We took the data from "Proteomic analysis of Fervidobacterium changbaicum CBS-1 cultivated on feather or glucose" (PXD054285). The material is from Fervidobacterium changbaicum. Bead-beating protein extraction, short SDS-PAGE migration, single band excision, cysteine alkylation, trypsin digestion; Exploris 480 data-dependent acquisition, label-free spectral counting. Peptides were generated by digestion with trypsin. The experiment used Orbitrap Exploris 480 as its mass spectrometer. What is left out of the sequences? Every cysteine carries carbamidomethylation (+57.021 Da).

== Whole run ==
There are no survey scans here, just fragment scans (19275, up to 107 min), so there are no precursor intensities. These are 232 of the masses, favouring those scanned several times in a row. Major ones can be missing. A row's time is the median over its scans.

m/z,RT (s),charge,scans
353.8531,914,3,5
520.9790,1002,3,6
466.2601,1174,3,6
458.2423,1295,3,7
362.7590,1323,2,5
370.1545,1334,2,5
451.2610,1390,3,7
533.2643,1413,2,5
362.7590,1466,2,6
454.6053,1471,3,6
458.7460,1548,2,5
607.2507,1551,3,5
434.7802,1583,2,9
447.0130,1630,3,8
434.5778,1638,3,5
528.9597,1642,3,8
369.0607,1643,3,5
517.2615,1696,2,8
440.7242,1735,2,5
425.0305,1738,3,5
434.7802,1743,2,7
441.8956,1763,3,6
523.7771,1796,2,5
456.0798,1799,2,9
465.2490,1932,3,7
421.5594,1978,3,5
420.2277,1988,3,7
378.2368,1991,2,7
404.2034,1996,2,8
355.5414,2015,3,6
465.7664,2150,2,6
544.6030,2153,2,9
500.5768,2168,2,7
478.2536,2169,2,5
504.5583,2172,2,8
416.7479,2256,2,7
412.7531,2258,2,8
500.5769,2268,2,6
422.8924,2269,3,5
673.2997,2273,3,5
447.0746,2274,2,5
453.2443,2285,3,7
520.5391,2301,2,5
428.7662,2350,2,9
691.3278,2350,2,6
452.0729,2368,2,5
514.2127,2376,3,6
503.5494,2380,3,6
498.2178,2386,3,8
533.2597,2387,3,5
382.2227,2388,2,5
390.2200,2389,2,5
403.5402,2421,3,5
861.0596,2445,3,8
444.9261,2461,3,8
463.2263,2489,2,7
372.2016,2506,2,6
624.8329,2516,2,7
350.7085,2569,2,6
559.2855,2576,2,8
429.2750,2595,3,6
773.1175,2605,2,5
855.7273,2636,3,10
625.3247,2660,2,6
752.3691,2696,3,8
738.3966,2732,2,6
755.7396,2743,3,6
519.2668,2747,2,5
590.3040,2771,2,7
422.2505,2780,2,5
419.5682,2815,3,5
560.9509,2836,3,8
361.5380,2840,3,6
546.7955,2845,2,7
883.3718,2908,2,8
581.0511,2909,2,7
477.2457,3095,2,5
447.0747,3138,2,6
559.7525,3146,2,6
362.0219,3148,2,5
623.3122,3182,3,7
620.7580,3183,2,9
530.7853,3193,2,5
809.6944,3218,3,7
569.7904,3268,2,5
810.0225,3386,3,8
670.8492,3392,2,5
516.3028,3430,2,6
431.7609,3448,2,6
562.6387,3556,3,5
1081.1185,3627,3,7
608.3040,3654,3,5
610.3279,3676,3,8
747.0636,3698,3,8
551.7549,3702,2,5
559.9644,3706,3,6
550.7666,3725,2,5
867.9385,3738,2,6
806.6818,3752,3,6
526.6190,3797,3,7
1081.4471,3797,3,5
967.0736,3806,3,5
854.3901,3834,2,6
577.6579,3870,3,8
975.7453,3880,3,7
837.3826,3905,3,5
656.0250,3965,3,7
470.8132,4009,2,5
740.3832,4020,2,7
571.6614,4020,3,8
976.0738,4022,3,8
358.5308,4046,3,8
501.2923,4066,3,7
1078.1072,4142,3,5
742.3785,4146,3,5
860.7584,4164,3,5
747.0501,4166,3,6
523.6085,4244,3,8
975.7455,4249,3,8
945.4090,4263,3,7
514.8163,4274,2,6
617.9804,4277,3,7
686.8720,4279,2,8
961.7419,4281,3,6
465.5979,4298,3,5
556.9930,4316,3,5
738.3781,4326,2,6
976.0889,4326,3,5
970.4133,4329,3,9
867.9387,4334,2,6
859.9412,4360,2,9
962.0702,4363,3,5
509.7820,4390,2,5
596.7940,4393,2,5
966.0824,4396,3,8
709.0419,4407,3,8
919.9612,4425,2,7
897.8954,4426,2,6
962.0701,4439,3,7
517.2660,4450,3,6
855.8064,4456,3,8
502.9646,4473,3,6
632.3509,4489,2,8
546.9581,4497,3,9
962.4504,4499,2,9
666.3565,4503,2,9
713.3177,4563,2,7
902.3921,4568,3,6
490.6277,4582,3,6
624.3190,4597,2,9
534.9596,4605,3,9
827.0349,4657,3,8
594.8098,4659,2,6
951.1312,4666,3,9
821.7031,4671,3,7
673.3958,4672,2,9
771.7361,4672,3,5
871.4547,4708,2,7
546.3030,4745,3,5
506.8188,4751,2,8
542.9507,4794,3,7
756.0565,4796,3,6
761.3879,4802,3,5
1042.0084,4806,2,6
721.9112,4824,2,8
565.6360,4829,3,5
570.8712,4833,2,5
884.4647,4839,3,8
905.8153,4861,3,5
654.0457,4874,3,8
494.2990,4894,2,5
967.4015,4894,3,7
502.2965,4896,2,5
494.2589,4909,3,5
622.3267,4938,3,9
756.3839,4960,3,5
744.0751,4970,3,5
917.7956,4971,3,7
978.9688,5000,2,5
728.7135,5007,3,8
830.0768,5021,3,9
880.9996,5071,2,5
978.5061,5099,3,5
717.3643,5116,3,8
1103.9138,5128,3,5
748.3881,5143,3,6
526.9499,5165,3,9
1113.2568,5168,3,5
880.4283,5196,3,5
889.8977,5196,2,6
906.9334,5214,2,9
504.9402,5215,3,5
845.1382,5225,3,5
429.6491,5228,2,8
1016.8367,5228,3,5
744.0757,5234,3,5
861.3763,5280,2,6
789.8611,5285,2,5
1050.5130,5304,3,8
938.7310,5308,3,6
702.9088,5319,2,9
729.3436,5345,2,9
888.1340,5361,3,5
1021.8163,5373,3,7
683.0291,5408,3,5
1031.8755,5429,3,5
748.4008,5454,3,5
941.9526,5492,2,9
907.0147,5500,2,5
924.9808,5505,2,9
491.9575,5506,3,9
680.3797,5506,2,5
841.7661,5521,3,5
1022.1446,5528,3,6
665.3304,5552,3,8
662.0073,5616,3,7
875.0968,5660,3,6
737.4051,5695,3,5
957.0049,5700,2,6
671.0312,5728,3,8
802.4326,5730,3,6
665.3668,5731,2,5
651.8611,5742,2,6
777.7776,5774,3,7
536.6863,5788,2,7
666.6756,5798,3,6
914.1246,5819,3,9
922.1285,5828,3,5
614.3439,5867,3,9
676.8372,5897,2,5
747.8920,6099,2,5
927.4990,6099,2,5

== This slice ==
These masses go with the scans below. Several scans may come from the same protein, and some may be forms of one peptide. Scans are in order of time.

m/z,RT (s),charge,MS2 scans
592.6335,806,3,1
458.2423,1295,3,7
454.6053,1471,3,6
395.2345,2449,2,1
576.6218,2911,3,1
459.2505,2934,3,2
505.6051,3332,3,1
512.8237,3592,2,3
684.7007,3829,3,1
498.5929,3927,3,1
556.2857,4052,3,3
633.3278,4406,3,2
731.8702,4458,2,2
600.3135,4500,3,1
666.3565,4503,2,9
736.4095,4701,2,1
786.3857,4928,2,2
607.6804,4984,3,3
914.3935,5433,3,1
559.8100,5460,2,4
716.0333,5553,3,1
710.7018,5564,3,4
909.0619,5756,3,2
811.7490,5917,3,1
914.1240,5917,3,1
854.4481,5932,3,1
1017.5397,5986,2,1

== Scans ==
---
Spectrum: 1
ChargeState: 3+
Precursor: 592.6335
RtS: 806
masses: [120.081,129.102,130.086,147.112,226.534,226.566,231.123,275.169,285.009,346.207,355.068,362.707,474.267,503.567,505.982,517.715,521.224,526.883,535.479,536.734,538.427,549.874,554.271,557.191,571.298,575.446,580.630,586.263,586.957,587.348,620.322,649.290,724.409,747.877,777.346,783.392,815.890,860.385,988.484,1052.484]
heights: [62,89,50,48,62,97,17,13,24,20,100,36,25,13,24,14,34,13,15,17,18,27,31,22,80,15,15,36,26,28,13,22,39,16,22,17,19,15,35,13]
Candidate: FTERDGAM[Oxidation]KHIQAGAK - high, 99%
Interpreted peaks:
120.081  imm(F)
129.102  y1-H2O
130.086  y1-NH3
147.112  y1
275.169  y3
346.207  y4
362.707  y7 2+
474.267  y5
571.298  prec-CH4SO 3+
586.263  b10-H2O 2+
586.957  prec-NH3 3+
587.348  y6
649.290  b5
724.409  y7
777.346  b7
860.385  b8-CH4SO
988.484  b9-CH4SO
1052.484  b9

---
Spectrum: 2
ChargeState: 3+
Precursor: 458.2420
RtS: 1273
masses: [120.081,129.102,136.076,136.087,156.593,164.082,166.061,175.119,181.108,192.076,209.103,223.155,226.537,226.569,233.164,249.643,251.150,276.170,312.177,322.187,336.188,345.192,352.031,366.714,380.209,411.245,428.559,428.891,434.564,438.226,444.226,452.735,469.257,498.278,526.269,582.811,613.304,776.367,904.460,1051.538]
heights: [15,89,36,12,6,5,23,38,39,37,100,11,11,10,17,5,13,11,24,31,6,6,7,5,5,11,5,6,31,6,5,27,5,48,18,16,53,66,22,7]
Candidate: AHLFKYDSVHR - high, 99%
Interpreted peaks:
120.081  imm(F)
136.076  imm(Y)
156.593  y2 2+
175.119  y1
181.108  a2
209.103  b2
223.155  int(HL-CO)
249.643  y4 2+
251.150  int(HL)
276.170  int(FK)
312.177  y2
322.187  b3
411.245  y3
434.564  y10 3+
438.226  b7 2+
444.226  y7-NH3 2+
452.735  y7 2+
469.257  b4
498.278  y4
526.269  y8 2+
582.811  y9 2+
613.304  y5
776.367  y6
904.460  y7
1051.538  y8

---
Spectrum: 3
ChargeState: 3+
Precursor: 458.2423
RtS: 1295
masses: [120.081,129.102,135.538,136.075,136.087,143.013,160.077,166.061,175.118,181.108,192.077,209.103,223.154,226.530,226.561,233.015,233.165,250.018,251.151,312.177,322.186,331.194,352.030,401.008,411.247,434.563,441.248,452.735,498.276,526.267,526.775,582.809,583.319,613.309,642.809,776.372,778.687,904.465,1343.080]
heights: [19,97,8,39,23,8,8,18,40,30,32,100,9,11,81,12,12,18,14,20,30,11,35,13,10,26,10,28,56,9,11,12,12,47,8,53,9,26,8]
The same precursor as scan 2 and at about the same time. Shared peaks include scan 2's y4, y5, y6, y7, y7 2+, y8 2+, y9 2+ and y10 3+.
Candidate: AHLFKYDSVHR - high, 99%
Interpreted peaks:
120.081  imm(F)
136.075  imm(Y)
175.118  y1
181.108  a2
209.103  b2
223.154  int(HL-CO)
251.151  int(HL)
312.177  y2
322.186  b3
411.247  y3
434.563  y10 3+
452.735  y7 2+
498.276  y4
526.267  y8 2+
582.809  y9 2+
613.309  y5
776.372  y6
904.465  y7

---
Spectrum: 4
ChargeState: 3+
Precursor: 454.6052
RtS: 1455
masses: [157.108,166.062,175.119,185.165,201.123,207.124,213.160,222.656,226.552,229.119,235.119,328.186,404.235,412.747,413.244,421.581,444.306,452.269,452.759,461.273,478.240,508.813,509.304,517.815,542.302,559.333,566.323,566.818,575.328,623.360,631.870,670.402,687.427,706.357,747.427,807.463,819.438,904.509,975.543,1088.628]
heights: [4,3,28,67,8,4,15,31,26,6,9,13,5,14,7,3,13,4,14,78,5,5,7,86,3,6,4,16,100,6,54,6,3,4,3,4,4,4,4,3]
Candidate: VLDLPHKDLRR - high, 99%
Interpreted peaks:
157.108  y1-H2O
175.119  y1
185.165  a2
201.123  int(LD-CO)
207.124  int(PH-CO)
213.160  b2
222.656  y3 2+
229.119  int(LD)
235.119  int(PH)
328.186  b3
404.235  y6-NH3 2+
412.747  y6 2+
421.581  y10 3+
444.306  y3
452.269  y7-H2O 2+
452.759  y7-NH3 2+
461.273  y7 2+
478.240  int(PHKD)
508.813  y8-H2O 2+
509.304  y8-NH3 2+
517.815  y8 2+
542.302  y4-NH3
559.333  y4
566.323  y9-H2O 2+
566.818  y9-NH3 2+
575.328  y9 2+
623.360  y10-NH3 2+
631.870  y10 2+
670.402  y5-NH3
687.427  y5
747.427  int(PHKDLR)
807.463  y6-NH3
904.509  y7-NH3

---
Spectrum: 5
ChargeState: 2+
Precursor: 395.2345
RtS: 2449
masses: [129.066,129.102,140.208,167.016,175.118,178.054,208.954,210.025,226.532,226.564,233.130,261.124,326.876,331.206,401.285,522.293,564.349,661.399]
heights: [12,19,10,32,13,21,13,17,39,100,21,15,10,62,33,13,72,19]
Candidate: GAPYILR - high, 98%
Interpreted peaks:
129.066  b2
175.118  y1
261.124  int(PY)
331.206  y5 2+
401.285  y3
564.349  y4
661.399  y5

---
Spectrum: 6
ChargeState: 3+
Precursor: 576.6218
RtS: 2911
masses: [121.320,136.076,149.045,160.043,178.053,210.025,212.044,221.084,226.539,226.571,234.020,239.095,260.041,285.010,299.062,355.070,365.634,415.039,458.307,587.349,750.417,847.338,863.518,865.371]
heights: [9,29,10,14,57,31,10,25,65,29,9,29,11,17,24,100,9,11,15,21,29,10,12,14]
Candidate: YHPHGDASIYEALVR - fairly high, 90%
Interpreted peaks:
136.076  imm(Y)
458.307  y4
587.349  y5
750.417  y6
847.338  b8-H2O
865.371  b8

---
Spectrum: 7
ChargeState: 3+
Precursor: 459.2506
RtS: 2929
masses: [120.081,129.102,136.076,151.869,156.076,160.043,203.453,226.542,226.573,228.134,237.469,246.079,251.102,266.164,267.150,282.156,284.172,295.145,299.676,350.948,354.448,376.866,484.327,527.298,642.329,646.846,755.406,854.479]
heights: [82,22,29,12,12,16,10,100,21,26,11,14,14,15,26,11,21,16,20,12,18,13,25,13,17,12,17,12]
Candidate: VQFFVLDDKHK - high, 99%
Interpreted peaks:
120.081  imm(F)
129.102  y1-H2O
228.134  b2
266.164  y2-H2O
267.150  y2-NH3
284.172  y2
527.298  y4
642.329  y5
755.406  y6
854.479  y7

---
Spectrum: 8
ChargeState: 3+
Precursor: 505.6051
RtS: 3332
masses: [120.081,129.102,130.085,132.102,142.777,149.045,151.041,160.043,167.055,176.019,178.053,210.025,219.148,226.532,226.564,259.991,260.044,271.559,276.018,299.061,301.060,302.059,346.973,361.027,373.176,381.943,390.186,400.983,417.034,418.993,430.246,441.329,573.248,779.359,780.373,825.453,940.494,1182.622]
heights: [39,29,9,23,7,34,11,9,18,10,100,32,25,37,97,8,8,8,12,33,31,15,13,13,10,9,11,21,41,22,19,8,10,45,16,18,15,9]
Candidate: VFAEKDPANLPWK - fairly high, 90%
Interpreted peaks:
120.081  imm(F)
129.102  y1-H2O
130.085  y1-NH3
219.148  a2
430.246  y3
825.453  y7
940.494  y8
1182.622  b11

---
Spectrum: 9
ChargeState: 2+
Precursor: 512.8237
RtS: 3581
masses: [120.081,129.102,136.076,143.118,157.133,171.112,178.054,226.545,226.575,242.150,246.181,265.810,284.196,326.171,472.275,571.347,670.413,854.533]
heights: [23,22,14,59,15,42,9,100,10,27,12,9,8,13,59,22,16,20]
Candidate: AVALVVPEVK - high, 99%
Interpreted peaks:
129.102  y1-H2O
143.118  a2
171.112  b2
242.150  b3
246.181  y2
284.196  int(VAL)
326.171  int(VPE)
472.275  y4
571.347  y5
670.413  y6
854.533  y8

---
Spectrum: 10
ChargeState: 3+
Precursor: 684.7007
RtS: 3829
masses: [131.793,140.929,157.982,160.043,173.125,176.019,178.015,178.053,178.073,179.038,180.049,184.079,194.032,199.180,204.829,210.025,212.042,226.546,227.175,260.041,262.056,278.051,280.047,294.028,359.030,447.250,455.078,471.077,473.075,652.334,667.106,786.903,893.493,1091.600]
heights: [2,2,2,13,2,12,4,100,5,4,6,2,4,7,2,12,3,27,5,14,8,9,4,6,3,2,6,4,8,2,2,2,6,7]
Candidate: IILEYGSANPTGPLTVGHGR - low, 55%; or another sequence or form - low, 45%
Interpreted peaks:
199.180  a2
227.175  b2
447.250  y9 2+
893.493  y9
1091.600  y11

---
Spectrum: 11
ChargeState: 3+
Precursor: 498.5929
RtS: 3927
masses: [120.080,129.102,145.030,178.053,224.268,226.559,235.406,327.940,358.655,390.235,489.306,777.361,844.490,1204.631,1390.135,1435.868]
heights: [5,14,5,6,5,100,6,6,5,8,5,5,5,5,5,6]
Candidate: KGEWFEVEVSVGK - fairly high, 90%
Interpreted peaks:
120.080  imm(F)
129.102  y1-H2O
390.235  y4
489.306  y5
777.361  b6

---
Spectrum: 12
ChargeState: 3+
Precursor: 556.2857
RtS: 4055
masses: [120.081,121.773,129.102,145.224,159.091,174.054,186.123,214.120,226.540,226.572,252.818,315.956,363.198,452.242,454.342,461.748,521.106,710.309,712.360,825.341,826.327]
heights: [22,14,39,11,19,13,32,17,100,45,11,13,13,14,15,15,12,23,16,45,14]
Candidate: unassigned

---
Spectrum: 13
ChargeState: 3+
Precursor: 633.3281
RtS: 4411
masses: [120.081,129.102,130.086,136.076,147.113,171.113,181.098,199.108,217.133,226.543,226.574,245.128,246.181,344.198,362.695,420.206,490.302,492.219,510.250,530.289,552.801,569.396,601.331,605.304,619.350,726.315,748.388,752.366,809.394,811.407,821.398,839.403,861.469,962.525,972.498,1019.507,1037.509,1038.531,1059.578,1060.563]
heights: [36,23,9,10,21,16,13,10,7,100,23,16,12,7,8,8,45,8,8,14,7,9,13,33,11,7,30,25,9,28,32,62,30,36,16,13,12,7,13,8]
Candidate: IGRYDFSPTLEEPFVK - high, 99%
Interpreted peaks:
120.081  imm(F)
129.102  y1-H2O
130.086  y1-NH3
136.076  imm(Y)
147.113  y1
171.113  b2
181.098  int(PT-H2O)
199.108  int(PT)
217.133  int(PF-CO)
245.128  int(PF)
246.181  y2
344.198  int(PFV)
420.206  b7 2+
490.302  y4
492.219  int(GRYD)
510.250  b9-H2O 2+
530.289  y9 2+
601.331  y5-H2O
605.304  b5
619.350  y5
748.388  y6
752.366  b6
811.407  a7
821.398  b7-H2O
839.403  b7
861.469  y7
962.525  y8
1019.507  b9-H2O
1037.509  b9
1059.578  y9

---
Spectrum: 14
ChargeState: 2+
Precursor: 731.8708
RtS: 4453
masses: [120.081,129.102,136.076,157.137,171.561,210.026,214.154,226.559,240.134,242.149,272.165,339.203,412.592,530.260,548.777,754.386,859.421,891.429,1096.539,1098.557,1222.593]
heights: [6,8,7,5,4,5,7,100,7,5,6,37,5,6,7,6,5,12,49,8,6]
Candidate: unassigned

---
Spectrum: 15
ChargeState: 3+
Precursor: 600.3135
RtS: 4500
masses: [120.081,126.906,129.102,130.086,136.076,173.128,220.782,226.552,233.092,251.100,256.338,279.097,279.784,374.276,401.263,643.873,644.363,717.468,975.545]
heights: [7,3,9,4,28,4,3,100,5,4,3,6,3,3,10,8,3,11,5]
Candidate: YDFSPTLEEPFVKVK - fairly high, 90%
Interpreted peaks:
120.081  imm(F)
129.102  y1-H2O
130.086  y1-NH3
136.076  imm(Y)
251.100  a2
279.097  b2
374.276  y3
643.873  y11 2+
717.468  y6
975.545  y8

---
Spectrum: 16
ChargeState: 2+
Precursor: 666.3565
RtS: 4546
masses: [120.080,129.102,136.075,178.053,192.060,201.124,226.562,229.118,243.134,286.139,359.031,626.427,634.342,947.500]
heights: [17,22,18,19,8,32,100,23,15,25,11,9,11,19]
Candidate: DLGVDVVIESTGK - fairly high, 90%
Interpreted peaks:
129.102  y1-H2O
201.124  a2
229.118  b2
286.139  b3
634.342  y6
947.500  y9

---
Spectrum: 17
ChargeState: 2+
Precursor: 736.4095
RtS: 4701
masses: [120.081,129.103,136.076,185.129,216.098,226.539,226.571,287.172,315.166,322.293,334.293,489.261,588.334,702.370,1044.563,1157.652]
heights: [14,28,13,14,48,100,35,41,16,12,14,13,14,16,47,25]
Candidate: TGGVLGSVVNVINDK - fairly high, 90%
Interpreted peaks:
129.103  y1-H2O
216.098  b3
287.172  a4
315.166  b4
489.261  y4
588.334  y5
702.370  y6
1044.563  y10
1157.652  y11

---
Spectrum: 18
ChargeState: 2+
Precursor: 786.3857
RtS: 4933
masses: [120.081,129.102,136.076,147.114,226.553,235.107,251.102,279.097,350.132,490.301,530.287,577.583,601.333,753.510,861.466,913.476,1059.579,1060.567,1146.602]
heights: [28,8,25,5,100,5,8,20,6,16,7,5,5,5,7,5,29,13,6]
Relative to scan 15, the neutral mass is about 227.16 Da lighter. Recurring here: that scan's b2. Shifted by that mass, divided by the ion's charge: that scan's y3 to 147.114 (y1 here), y6 to 490.301 (y4 here), y11 2+ to 530.287 (y9 2+ here).
Candidate: YDFSPTLEEPFVK - high, 99%
Interpreted peaks:
120.081  imm(F)
129.102  y1-H2O
136.076  imm(Y)
147.114  y1
235.107  int(FS)
251.102  a2
279.097  b2
350.132  int(DFS)
490.301  y4
530.287  y9 2+
601.333  y5-H2O
861.466  y7
1059.579  y9
1146.602  y10

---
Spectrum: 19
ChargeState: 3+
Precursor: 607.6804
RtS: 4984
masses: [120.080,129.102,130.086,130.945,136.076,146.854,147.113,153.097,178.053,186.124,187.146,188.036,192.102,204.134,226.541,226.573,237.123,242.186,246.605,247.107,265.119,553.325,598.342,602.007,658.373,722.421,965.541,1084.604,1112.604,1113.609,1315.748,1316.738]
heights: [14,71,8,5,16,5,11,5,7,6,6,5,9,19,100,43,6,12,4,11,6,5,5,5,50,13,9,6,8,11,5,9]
Candidate: YTLKPVADRLAELFGK - fairly high, 90%
Interpreted peaks:
120.080  imm(F)
129.102  y1-H2O
130.086  y1-NH3
136.076  imm(Y)
147.113  y1
186.124  y2-H2O
204.134  y2
237.123  a2
247.107  b2-H2O
265.119  b2
553.325  y15 3+
602.007  prec-NH3 3+
658.373  y12 2+
722.421  y13 2+
1315.748  y12

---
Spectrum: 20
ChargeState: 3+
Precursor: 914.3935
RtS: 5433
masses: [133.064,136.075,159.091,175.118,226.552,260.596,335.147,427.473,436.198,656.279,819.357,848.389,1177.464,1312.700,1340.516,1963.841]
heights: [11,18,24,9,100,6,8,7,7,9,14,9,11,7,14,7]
Candidate: VM[Oxidation]NGTFVTVYSWYDNEYGYTCR - fairly high, 90%
Interpreted peaks:
136.075  imm(Y)
159.091  imm(W)
175.118  y1
335.147  y2
436.198  y3
656.279  y5
819.357  y6
848.389  b8-H2O
1177.464  y9
1340.516  y10

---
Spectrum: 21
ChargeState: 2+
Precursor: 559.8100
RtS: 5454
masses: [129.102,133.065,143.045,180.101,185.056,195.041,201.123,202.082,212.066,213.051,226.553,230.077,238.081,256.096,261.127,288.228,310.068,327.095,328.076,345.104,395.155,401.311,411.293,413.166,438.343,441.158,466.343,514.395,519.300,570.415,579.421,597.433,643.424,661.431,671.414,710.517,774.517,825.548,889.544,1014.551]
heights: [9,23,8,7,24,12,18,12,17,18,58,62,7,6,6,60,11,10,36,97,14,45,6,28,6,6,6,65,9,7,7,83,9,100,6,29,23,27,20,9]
Candidate: unidentified

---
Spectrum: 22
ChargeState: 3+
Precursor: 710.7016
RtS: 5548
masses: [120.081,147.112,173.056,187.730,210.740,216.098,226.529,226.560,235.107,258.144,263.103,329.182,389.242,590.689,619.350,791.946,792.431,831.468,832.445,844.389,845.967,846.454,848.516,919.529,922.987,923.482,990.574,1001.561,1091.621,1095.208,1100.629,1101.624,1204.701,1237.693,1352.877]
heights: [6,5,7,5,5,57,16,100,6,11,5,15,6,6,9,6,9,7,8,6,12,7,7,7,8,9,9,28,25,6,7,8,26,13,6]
Candidate: DGIDFMTIHVGITQNVLEK - high, 99%
Interpreted peaks:
120.081  imm(F)
147.112  y1
173.056  b2
258.144  a3
389.242  y3
619.350  y11 2+
791.946  y14 2+
831.468  y7
922.987  y16 2+
923.482  y16 2+ M+1
1001.561  y9
1100.629  y10
1101.624  y10 M+1
1237.693  y11

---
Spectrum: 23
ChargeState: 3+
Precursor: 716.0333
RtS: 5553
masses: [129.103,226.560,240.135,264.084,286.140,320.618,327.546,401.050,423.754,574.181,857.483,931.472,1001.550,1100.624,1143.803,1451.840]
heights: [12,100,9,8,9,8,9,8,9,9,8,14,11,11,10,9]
Candidate: DGIDFM[Oxidation]TIHVGITQNVLEK - low, 60%; or another sequence or form - low, 40%
Interpreted peaks:
129.103  y1-H2O
286.140  b3
1001.550  y9
1100.624  y10
1451.840  y13

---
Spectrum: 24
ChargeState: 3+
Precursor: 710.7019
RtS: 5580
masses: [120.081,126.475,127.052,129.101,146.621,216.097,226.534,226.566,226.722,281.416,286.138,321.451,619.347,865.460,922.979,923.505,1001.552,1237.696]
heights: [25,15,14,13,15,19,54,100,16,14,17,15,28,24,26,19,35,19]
Same precursor as scan 22. Shared peaks include that scan's y9, y11, y11 2+ and y16 2+.
Candidate: DGIDFMTIHVGITQNVLEK - low, 60%; or another sequence or form - low, 40%
Interpreted peaks:
120.081  imm(F)
129.101  y1-H2O
286.138  b3
619.347  y11 2+
865.460  y15 2+
922.979  y16 2+
1001.552  y9
1237.696  y11

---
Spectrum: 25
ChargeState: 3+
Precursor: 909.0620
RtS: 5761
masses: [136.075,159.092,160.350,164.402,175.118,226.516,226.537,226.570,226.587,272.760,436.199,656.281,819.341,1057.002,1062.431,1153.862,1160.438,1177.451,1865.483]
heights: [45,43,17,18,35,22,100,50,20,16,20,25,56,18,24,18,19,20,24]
Compared with scan 20, this peptide measures about 15.99 Da lighter. The peaks in common include that scan's y1, y3, y5, y6 and y9.
Candidate: VMNGTFVTVYSWYDNEYGYTCR - fairly high, 90%
Interpreted peaks:
136.075  imm(Y)
159.092  imm(W)
175.118  y1
436.199  y3
656.281  y5
819.341  y6
1062.431  y8
1160.438  y9-NH3
1177.451  y9

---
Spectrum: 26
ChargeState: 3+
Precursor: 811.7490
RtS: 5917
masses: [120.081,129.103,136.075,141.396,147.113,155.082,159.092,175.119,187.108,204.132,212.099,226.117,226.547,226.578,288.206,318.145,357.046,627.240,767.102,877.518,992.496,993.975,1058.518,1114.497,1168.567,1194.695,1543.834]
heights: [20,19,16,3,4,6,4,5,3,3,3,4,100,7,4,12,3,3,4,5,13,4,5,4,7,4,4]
Candidate: unassigned

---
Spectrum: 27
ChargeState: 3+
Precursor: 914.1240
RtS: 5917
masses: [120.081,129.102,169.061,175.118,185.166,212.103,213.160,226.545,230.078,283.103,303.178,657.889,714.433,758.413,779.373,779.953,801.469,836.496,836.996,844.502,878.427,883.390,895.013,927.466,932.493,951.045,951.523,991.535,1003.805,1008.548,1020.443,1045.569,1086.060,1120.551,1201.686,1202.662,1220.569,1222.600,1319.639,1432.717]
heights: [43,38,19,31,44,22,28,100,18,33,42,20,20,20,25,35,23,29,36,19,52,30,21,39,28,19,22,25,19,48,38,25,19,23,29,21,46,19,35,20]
Candidate: VLNDEFGIVTGYLVTVHSYTNDQR - fairly high, 90%
Interpreted peaks:
120.081  imm(F)
175.118  y1
185.166  a2
213.160  b2
303.178  y2
883.390  y7
1020.443  y8
1220.569  y10
1319.639  y11
1432.717  y12

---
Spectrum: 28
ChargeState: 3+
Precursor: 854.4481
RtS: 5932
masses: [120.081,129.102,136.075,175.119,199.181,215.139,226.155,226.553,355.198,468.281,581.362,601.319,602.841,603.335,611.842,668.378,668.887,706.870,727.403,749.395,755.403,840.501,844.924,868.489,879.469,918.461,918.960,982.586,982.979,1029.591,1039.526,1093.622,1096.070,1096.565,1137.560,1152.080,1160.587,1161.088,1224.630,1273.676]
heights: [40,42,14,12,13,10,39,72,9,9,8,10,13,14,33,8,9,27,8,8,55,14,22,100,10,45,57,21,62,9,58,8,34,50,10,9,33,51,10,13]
Candidate: IYSLKPDIVFTFGGFQFPEVEK - low, 60%; or another sequence or form - low, 40%
Interpreted peaks:
120.081  imm(F)
129.102  y1-H2O
136.075  imm(Y)
601.319  y5
1029.591  b9
1137.560  y10
1224.630  y21 2+

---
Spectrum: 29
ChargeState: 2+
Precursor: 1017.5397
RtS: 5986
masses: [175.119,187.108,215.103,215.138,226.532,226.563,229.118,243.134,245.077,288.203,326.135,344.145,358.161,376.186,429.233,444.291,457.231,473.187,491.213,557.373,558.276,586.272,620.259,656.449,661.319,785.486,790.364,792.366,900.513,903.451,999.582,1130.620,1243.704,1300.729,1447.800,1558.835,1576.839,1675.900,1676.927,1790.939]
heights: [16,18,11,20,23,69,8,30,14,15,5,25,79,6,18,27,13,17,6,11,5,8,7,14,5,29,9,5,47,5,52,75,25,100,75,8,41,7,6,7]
Candidate: IEDVEFGLMVDEVIGVLR selected as M+1 - high, 99%
Interpreted peaks:
175.119  y1
187.108  int(DV-CO)
215.103  int(DV)
215.138  a2
229.118  int(VE)
243.134  b2
245.077  int(ED)
288.203  y2
326.135  int(EDV-H2O)
344.145  int(EDV)
358.161  b3
376.186  int(VEF)
429.233  a4
444.291  y4
457.231  b4
473.187  int(EDVE)
491.213  int(DVEF)
557.373  y5
558.276  a5
586.272  b5
656.449  y6
785.486  y7
790.364  b7
900.513  y8
903.451  b8
999.582  y9
1130.620  y10
1243.704  y11
1300.729  y12
1447.800  y13
1558.835  y14-H2O
1576.839  y14
1675.900  y15
1790.939  y16

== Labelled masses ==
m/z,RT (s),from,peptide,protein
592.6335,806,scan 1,FTERDGAM[Oxidation]KHIQAGAK,gap
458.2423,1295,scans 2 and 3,AHLFKYDSVHR,gap
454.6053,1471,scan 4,VLDLPHKDLRR,gap
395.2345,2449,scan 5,GAPYILR,Neelaredoxin (A0ABX5QUM1)
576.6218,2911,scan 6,YHPHGDASIYEALVR,-
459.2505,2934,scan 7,VQFFVLDDKHK,-
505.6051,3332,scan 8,VFAEKDPANLPWK,gap
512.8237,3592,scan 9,AVALVVPEVK,gap
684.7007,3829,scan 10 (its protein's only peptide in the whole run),IILEYGSANPTGPLTVGHGR (uncertain),"argS, if the peptide is right (rests on one peptide)"
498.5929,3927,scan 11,KGEWFEVEVSVGK,Neelaredoxin (A0ABX5QUM1)
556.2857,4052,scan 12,unknown,-
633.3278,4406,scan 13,IGRYDFSPTLEEPFVK,Neelaredoxin (A0ABX5QUM1)
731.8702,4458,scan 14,unknown,-
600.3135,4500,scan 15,YDFSPTLEEPFVKVK,Neelaredoxin (A0ABX5QUM1)
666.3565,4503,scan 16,DLGVDVVIESTGK,-
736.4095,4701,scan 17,TGGVLGSVVNVINDK,-
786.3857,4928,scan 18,YDFSPTLEEPFVK,Neelaredoxin (A0ABX5QUM1)
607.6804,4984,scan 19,YTLKPVADRLAELFGK,-
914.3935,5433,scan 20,VM[Oxidation]NGTFVTVYSWYDNEYGYTCR,gap
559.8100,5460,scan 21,unknown,-
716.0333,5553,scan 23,DGIDFM[Oxidation]TIHVGITQNVLEK (uncertain),-
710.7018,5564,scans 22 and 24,DGIDFMTIHVGITQNVLEK,-
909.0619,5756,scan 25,VMNGTFVTVYSWYDNEYGYTCR,gap
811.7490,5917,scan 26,unknown,-
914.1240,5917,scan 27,VLNDEFGIVTGYLVTVHSYTNDQR,-
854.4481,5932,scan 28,IYSLKPDIVFTFGGFQFPEVEK (uncertain),-
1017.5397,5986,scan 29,IEDVEFGLMVDEVIGVLR selected as M+1,-

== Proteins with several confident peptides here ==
- Scans 1, 2, 3, 4, 8, 9, 20 and 25: 6 peptides of Glyceraldehyde-3-phosphate dehydrogenase (gap, A0ABX5QUE6). These scans cover residues 41-51, 73-85, 99-114, 185-195, 213-222 and 299-320 of its 332 residues.
- Scans 5, 11, 13, 15 and 18: 5 peptides of Neelaredoxin (CBS1_00150, A0ABX5QUM1). These scans cover residues 28-40 and 63-87 of its 118 residues.